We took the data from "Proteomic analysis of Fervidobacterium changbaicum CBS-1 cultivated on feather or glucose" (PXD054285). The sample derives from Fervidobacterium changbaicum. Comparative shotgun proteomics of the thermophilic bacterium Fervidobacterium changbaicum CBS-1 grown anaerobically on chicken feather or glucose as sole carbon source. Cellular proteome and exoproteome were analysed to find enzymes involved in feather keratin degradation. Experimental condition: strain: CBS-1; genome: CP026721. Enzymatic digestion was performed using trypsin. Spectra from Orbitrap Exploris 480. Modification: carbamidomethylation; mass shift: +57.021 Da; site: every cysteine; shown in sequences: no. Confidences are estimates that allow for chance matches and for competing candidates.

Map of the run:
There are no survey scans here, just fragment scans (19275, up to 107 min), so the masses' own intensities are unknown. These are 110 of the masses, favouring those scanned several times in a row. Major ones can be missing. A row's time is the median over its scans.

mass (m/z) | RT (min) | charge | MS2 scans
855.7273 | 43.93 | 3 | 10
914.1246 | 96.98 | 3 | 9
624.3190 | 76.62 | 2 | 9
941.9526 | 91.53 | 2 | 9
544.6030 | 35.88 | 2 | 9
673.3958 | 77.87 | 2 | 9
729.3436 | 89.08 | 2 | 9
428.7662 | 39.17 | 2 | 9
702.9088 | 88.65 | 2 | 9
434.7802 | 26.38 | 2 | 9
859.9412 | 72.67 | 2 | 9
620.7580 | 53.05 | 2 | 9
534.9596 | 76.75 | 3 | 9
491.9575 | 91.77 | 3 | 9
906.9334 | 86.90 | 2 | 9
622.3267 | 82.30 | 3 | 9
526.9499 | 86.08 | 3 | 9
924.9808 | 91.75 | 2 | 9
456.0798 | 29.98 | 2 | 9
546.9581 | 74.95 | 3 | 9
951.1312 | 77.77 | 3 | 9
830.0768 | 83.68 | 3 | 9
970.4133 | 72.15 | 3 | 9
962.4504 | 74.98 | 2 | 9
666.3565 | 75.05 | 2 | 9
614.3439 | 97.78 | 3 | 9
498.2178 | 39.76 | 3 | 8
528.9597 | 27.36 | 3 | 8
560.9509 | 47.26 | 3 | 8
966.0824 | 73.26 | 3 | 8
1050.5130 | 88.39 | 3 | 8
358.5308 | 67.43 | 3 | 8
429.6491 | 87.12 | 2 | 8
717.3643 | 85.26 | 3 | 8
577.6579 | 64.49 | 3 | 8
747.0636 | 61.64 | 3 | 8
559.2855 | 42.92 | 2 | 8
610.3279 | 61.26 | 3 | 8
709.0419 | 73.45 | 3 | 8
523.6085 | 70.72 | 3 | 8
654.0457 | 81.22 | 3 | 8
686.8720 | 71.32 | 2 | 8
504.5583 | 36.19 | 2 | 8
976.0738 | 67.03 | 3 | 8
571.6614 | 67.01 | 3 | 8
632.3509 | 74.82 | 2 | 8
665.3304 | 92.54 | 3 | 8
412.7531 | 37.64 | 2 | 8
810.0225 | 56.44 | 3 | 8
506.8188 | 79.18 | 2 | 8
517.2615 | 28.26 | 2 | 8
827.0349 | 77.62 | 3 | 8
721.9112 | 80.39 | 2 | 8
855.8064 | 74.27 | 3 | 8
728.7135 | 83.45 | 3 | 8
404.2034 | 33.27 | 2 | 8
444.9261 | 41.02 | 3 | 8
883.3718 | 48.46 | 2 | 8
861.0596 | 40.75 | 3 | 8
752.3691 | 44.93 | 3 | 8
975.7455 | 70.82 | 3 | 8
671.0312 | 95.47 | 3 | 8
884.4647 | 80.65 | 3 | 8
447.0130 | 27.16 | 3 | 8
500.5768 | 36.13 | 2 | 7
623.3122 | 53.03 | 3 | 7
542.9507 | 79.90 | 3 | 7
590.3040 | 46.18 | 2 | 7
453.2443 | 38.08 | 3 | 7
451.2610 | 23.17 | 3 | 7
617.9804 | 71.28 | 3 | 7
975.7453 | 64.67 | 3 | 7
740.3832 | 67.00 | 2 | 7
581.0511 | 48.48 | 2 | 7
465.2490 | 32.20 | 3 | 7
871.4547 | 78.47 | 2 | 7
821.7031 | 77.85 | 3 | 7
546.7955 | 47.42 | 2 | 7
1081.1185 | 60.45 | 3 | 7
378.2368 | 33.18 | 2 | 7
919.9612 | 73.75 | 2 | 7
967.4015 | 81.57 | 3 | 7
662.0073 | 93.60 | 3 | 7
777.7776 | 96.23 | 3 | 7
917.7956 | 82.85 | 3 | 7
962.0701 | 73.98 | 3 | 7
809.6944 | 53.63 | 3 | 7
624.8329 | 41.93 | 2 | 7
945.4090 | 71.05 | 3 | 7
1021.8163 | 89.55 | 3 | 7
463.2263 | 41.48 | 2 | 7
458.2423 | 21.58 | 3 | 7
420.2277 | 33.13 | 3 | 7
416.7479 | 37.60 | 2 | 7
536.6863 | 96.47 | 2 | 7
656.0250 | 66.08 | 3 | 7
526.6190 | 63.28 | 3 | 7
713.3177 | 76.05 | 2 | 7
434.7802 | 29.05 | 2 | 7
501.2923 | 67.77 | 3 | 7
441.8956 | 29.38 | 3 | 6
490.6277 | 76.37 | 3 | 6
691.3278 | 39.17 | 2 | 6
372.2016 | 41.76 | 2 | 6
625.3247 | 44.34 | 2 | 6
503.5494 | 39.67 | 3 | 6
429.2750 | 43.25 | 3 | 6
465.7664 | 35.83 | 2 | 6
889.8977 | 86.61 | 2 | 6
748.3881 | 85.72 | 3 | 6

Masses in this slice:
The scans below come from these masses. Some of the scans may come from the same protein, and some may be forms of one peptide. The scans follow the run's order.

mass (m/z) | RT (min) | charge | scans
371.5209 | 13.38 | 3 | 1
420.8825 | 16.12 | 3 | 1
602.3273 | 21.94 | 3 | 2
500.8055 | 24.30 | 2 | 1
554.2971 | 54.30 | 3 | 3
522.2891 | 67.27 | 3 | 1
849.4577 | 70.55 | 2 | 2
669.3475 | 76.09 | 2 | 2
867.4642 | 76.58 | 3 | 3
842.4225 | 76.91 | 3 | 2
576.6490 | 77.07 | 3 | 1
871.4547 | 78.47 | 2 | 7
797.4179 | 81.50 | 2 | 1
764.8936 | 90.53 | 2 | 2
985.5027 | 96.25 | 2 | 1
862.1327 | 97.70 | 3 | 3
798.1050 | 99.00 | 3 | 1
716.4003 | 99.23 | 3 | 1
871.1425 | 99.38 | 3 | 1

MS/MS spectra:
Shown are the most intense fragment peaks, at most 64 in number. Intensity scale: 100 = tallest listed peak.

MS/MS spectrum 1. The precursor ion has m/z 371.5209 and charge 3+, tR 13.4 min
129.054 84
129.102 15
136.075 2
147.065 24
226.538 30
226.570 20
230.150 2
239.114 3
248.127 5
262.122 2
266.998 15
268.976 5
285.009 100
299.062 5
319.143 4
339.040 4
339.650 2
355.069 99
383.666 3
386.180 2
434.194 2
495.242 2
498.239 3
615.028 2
Possible identities:
- HTFHNETKV, probability 0.90
Marked peaks: b2 (239.11), b4²⁺ (262.12), b5²⁺ (319.14), b6²⁺ (383.67), b3 (386.18), b7²⁺ (434.19), b8²⁺ (498.24)

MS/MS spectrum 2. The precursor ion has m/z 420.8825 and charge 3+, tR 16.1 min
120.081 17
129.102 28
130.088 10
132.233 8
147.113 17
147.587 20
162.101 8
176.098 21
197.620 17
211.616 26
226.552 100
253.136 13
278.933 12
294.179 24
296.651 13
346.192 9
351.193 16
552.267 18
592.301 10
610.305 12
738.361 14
Possible identities:
- RHGATSVEEFK, probability 0.99
From: Glutamate--tRNA ligase (gltX, A0ABX5QQB2)
Marked peaks: imm F (120.08), y1-H2O (129.10), y1-NH3 (130.09), y1 (147.11), b2²⁺ (147.59), b3²⁺ (176.10), b4²⁺ (211.62), b5-H2O²⁺ (253.14), y2 (294.18), b6-H2O²⁺ (296.65), b3 (351.19), y4 (552.27), b6-H2O (592.30), b6 (610.31), y6 (738.36)

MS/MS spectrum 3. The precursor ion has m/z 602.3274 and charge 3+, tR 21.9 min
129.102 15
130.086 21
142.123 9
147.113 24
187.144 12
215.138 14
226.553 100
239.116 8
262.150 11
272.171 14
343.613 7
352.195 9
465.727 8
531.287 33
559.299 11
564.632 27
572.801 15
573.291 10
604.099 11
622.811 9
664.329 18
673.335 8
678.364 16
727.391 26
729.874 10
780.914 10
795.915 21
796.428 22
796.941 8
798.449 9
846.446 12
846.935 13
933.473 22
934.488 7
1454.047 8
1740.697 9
Possible identities:
- ITHVLRGDDHLSNTVK, probability 0.90
From: Glutamate--tRNA ligase (gltX, A0ABX5QQB2)
Marked peaks: y1-H2O (129.10), y1-NH3 (130.09), y1 (147.11), a2 (187.14), b2 (215.14), b3 (352.20), y15³⁺ (564.63), b10²⁺ (572.80), b12-NH3²⁺ (664.33), y13²⁺ (727.39), b13²⁺ (729.87), y14²⁺ (795.92), y7 (798.45), y15²⁺ (846.45)

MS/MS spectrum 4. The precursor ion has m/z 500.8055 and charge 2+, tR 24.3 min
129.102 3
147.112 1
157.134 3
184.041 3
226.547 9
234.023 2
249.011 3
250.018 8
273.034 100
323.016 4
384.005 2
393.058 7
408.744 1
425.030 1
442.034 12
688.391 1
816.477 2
Possible identities:
- AIKEGLLEK, probability 0.90
From: Thiamine ABC transporter substrate-binding protein (CBS1_09250, A0ABX5QUD6)
Marked peaks: y1-H2O (129.10), y1 (147.11), a2 (157.13), y7²⁺ (408.74), y6 (688.39), y7 (816.48)

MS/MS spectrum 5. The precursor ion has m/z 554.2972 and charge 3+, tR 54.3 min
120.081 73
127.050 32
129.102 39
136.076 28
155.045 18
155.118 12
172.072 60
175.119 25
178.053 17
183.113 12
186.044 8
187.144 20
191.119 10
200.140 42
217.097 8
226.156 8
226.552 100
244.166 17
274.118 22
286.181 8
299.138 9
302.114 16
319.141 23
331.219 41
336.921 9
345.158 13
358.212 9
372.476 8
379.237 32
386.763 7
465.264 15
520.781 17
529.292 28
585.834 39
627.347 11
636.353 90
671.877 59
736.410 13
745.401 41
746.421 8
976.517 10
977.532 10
Possible identities:
- GNFATIQGDIVVDRR, probability 0.99
Marked peaks: imm F (120.08), b2-NH3 (155.05), b2 (172.07), y1 (175.12), b3-NH3 (302.11), b3 (319.14), y2 (331.22), y6²⁺ (379.24), y8²⁺ (465.26), y9-NH3²⁺ (520.78), y9²⁺ (529.29), y10²⁺ (585.83), y11²⁺ (636.35), y12²⁺ (671.88), y13-H2O²⁺ (736.41), y13²⁺ (745.40)

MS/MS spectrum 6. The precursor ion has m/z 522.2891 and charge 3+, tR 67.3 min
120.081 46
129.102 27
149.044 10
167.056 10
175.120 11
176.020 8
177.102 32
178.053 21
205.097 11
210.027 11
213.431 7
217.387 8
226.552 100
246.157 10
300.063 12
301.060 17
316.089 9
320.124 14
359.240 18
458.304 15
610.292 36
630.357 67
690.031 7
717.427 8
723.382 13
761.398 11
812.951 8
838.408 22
Possible identities:
- VKVVSFGSMGDVLAR, probability 0.99
From: Thiamine ABC transporter substrate-binding protein (CBS1_09250, A0ABX5QUD6)
Marked peaks: imm F (120.08), y1 (175.12), y2 (246.16), y3 (359.24), y4 (458.30), y6 (630.36), b7 (717.43), y7 (761.40)

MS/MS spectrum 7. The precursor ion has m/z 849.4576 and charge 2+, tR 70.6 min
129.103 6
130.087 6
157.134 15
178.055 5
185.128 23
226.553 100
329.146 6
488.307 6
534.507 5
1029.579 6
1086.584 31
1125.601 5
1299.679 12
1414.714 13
Possible identities:
- IAVDGGVGNENALELVK, probability 0.90
Marked peaks: y1-H2O (129.10), y1-NH3 (130.09), a2 (157.13), b2 (185.13), internal VDGG (329.15), y4 (488.31), y10 (1086.58), y13 (1299.68), y14 (1414.71)

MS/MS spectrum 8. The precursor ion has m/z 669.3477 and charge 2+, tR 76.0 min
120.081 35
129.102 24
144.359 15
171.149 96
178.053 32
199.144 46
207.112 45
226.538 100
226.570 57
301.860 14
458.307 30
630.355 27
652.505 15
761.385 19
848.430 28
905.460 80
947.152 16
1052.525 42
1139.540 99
Relative to scan 6, this peptide measures about 227.16 Da lighter. Shared peaks include that scan's y4, y6 and y7.
Possible identities:
- VVSFGSMGDVLAR, probability 0.99
From: Thiamine ABC transporter substrate-binding protein (CBS1_09250, A0ABX5QUD6)
Marked peaks: imm F (120.08), a2 (171.15), b2 (199.14), y4 (458.31), y6 (630.36), y7 (761.39), y8 (848.43), y9 (905.46), y10 (1052.53), y11 (1139.54)

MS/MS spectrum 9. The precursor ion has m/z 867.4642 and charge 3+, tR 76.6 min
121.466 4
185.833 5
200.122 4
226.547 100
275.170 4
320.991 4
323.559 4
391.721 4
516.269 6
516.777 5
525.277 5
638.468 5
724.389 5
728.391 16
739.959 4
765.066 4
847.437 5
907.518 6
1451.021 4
Possible identities:
- TLLERDPHSVLEGM[Oxidation]VIAAYTIGAK, probability 0.60
Marked peaks: y3 (275.17), b9-H2O²⁺ (516.27), b9²⁺ (525.28), b13²⁺ (724.39), b6 (728.39), b15²⁺ (847.44), y9 (907.52)

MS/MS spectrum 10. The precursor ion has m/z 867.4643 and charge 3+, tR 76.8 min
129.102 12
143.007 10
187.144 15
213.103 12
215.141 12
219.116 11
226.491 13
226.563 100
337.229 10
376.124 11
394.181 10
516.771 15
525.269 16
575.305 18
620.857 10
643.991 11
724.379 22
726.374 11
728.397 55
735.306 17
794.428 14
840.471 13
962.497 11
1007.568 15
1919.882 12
Possible identities:
- TLLERDPHSVLEGM[Oxidation]VIAAYTIGAK, probability 0.90
Marked peaks: y1-H2O (129.10), a2 (187.14), b2 (215.14), b9²⁺ (525.27), b13²⁺ (724.38), b6 (728.40), y8 (794.43), b8 (962.50)

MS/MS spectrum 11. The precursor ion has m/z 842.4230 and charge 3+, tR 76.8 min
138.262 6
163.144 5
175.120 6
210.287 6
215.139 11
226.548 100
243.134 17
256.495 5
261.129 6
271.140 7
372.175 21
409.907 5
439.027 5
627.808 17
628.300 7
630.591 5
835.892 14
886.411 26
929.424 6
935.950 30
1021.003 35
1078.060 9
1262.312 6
Possible identities:
- LEEIGIVTGFPDGTYRGDESITR, probability 0.90
Marked peaks: y1 (175.12), a2 (215.14), b2 (243.13), b3 (372.18), y11²⁺ (627.81), y15²⁺ (835.89), y16²⁺ (886.41), y17²⁺ (935.95), y19²⁺ (1021.00)

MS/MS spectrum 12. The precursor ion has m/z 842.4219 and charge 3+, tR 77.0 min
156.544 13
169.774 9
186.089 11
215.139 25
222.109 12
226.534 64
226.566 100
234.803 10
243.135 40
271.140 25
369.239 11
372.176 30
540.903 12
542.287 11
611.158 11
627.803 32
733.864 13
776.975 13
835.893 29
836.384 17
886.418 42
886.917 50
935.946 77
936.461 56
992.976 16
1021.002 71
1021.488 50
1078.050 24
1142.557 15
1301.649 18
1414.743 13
Same precursor as scan 11 and at about the same time. Shared peaks include that scan's b2, b3, y11²⁺, y15²⁺, y16²⁺, y17²⁺ and y19²⁺.
Possible identities:
- LEEIGIVTGFPDGTYRGDESITR, probability 0.90
Marked peaks: a2 (215.14), b2 (243.14), b3 (372.18), b5 (542.29), y11²⁺ (627.80), y15²⁺ (835.89), y16²⁺ (886.42), y16²⁺ iso1 (886.92), y17²⁺ (935.95), y19²⁺ (1021.00)

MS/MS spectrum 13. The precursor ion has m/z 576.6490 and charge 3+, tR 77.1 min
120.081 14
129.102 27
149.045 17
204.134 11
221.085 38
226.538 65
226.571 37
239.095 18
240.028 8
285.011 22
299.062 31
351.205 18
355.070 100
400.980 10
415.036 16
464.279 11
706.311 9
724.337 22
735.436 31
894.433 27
Possible identities:
- AVHEASELGVSALLFGK, probability 0.90
Marked peaks: imm F (120.08), y1-H2O (129.10), y2 (204.13), y3 (351.21), y4 (464.28), b7-H2O (706.31), b7 (724.34), y7 (735.44), b9 (894.43)

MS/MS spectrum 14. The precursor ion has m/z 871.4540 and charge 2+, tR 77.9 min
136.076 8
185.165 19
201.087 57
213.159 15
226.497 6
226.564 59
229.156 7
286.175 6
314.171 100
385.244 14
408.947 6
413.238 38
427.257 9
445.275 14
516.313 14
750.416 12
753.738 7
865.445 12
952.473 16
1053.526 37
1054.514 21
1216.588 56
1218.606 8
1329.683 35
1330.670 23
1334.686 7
Possible identities:
- AELVIYTSDSFAGGIAK, probability 0.99
From: Thiamine ABC transporter substrate-binding protein (CBS1_09250, A0ABX5QUD6)
Marked peaks: imm Y (136.08), internal LV-CO (185.17), b2 (201.09), internal LV (213.16), a3 (286.18), b3 (314.17), a4 (385.24), b4 (413.24), y5 (445.28), y6 (516.31), y8 (750.42), y9 (865.45), y10 (952.47), y11 (1053.53), y12 (1216.59), y13 (1329.68)

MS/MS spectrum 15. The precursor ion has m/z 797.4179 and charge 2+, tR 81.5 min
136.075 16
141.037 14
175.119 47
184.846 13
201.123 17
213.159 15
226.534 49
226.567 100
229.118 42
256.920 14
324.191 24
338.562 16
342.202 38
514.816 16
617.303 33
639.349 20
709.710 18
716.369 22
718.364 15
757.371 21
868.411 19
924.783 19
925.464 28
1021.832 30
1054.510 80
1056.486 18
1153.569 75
Possible identities:
- EVLVVWNDTYISR, probability 0.99
Marked peaks: imm Y (136.08), y1 (175.12), a2 (201.12), internal VL (213.16), b2 (229.12), b3-H2O (324.19), b3 (342.20), y5 (639.35), y7 (868.41), y8 (1054.51), y9 (1153.57)

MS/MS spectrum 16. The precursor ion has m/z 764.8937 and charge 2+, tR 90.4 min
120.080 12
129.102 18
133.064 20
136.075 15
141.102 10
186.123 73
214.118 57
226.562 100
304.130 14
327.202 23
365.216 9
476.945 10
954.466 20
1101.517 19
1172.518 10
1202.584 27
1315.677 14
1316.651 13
Possible identities:
- NVLTFTSGWSAAFK, probability 0.90
From: Thiamine ABC transporter substrate-binding protein (CBS1_09250, A0ABX5QUD6)
Marked peaks: imm F (120.08), y1-H2O (129.10), a2 (186.12), b2 (214.12), b3 (327.20), y3 (365.22), y9 (954.47), y11 (1202.58), y12 (1315.68)

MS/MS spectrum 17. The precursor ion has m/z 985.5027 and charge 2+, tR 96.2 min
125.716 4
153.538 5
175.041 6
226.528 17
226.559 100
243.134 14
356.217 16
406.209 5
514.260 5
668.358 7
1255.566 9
Possible identities:
- LELVFLTGDQADYVGMAK, probability 0.60
Marked peaks: b2 (243.13), b3 (356.22), y4 (406.21), y12 (1255.57)

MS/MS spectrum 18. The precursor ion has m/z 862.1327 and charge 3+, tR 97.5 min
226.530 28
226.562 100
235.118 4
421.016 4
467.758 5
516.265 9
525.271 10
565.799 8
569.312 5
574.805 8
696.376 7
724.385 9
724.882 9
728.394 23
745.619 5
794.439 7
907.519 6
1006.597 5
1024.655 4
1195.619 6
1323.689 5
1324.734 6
Compared with scan 10, the neutral mass is about 15.99 Da lighter. Shared peaks include scan 10's b6, b9²⁺, b13²⁺ and y8.
Possible identities:
- TLLERDPHSVLEGMVIAAYTIGAK, probability 0.90
Marked peaks: b9-H2O²⁺ (516.27), b9²⁺ (525.27), b10-H2O²⁺ (565.80), y11²⁺ (569.31), b10²⁺ (574.81), b13²⁺ (724.39), b13²⁺ iso1 (724.88), b6 (728.39), y8 (794.44), y9 (907.52), y10 (1006.60), y13 (1323.69)

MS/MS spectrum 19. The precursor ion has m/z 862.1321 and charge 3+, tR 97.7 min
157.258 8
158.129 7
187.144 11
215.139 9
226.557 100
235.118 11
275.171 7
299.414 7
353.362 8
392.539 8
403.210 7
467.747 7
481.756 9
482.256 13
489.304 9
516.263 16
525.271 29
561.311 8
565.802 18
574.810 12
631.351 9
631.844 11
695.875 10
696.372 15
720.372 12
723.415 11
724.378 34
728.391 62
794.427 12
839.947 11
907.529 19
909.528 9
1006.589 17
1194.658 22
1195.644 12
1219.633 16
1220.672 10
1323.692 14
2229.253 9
Same precursor as scan 18 and at about the same time. The peaks in common include scan 18's b6, b9²⁺, b10²⁺, b13²⁺, y8, y9, y10 and y13.
Possible identities:
- TLLERDPHSVLEGMVIAAYTIGAK, probability 0.99
Marked peaks: a2 (187.14), b2 (215.14), internal PH (235.12), y3 (275.17), b8²⁺ (481.76), y5 (489.30), b9-H2O²⁺ (516.26), b9²⁺ (525.27), b10-H2O²⁺ (565.80), b10²⁺ (574.81), b11²⁺ (631.35), b12²⁺ (695.88), b12²⁺ iso1 (696.37), y7 (723.42), b13²⁺ (724.38), b6 (728.39), y8 (794.43), y9 (907.53), y10 (1006.59), y12 (1194.66), b23²⁺ (1219.63), y13 (1323.69)

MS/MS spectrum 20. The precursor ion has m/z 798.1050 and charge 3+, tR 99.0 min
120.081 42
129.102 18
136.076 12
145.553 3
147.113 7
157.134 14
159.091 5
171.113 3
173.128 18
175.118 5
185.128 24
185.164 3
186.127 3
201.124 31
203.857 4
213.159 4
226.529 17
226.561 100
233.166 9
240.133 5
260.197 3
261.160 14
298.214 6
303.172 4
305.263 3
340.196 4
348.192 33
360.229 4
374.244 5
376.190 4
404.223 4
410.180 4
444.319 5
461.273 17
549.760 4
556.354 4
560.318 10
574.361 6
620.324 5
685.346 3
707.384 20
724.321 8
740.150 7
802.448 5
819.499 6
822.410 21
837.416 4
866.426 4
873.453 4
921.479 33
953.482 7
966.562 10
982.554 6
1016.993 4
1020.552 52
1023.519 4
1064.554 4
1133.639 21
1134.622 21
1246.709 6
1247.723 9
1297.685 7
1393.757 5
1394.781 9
Possible identities:
- LALAEQKLDIDSEFDFILALK, probability 0.90
Marked peaks: imm F (120.08), y1-H2O (129.10), y1 (147.11), a2 (157.13), b2 (185.13), y2 (260.20), b3 (298.21), y4 (444.32), y7 (819.50), y8 (966.56), b9 (982.55), b12 (1297.69)
Further peaks fit a co-eluting peptide: TVFLIVVDFGVGTAR, charge 2, m/z 797.45; its peaks: y1 (175.12), b2 (201.12), b3 (348.19), y4 (404.22), b4 (461.27), y6 (560.32), b5 (574.36), y7 (707.38), y8 (822.41), y9 (921.48), y10 (1020.55), y12 (1246.71)

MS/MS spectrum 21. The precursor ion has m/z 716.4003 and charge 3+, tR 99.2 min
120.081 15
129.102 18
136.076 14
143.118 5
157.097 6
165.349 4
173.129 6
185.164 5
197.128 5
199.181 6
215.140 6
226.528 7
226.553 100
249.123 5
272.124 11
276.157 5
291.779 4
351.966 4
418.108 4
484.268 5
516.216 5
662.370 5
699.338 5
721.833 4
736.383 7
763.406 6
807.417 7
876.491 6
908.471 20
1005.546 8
Possible identities:
- VGGQVVASAFLIELTYLNPR, probability 0.90
Marked peaks: imm F (120.08), a2 (129.10), imm Y (136.08), b2 (157.10), y5 (662.37), y6 (763.41), y7 (876.49), y8 (1005.55)

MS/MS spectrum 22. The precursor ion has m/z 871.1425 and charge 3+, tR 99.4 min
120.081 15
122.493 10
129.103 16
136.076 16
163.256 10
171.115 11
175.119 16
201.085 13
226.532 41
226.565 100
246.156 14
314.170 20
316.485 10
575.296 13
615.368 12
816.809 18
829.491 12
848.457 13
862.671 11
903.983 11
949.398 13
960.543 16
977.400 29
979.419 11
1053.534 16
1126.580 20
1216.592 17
Possible identities:
- VVHVNATAYGGGVAELLMTIVPLMR, probability 0.60
From: Glycosyl transferase family 1 (CBS1_00240, A0ABX5QPF0), if the peptide is right
Marked peaks: imm Y (136.08), y1 (175.12), y5 (615.37), y7 (829.49), y8 (960.54), b12 (1126.58)

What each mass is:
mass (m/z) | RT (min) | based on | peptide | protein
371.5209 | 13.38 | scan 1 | HTFHNETKV | -
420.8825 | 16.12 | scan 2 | RHGATSVEEFK | gltX
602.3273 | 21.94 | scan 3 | ITHVLRGDDHLSNTVK | gltX
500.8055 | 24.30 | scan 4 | AIKEGLLEK | Thiamine ABC transporter substrate-binding protein (A0ABX5QUD6)
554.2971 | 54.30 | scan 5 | GNFATIQGDIVVDRR | -
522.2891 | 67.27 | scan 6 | VKVVSFGSMGDVLAR | Thiamine ABC transporter substrate-binding protein (A0ABX5QUD6)
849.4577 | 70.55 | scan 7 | IAVDGGVGNENALELVK | -
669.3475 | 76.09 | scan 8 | VVSFGSMGDVLAR | Thiamine ABC transporter substrate-binding protein (A0ABX5QUD6)
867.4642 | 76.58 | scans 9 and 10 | TLLERDPHSVLEGM[Oxidation]VIAAYTIGAK | -
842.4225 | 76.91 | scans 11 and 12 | LEEIGIVTGFPDGTYRGDESITR | -
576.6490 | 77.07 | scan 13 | AVHEASELGVSALLFGK | -
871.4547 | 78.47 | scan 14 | AELVIYTSDSFAGGIAK | Thiamine ABC transporter substrate-binding protein (A0ABX5QUD6)
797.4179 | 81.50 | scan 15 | EVLVVWNDTYISR | -
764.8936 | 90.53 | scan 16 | NVLTFTSGWSAAFK | Thiamine ABC transporter substrate-binding protein (A0ABX5QUD6)
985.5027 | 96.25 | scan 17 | LELVFLTGDQADYVGMAK (uncertain) | -
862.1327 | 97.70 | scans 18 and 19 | TLLERDPHSVLEGMVIAAYTIGAK | -
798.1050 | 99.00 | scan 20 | LALAEQKLDIDSEFDFILALK | -
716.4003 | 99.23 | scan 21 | VGGQVVASAFLIELTYLNPR | -
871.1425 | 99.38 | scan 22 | VVHVNATAYGGGVAELLMTIVPLMR (uncertain) | Glycosyl transferase family 1 (A0ABX5QPF0), if the peptide is right

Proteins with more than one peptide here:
- Scans 2 and 3: 2 peptides of Glutamate--tRNA ligase (gltX, A0ABX5QQB2). These scans cover residues 212-227 and 259-269 of its 472 residues.
- Scans 4, 6, 8, 14 and 16: 5 peptides of Thiamine ABC transporter substrate-binding protein (CBS1_09250, A0ABX5QUD6). These scans cover residues 22-38, 52-66, 90-98 and 190-203 of its 327 residues.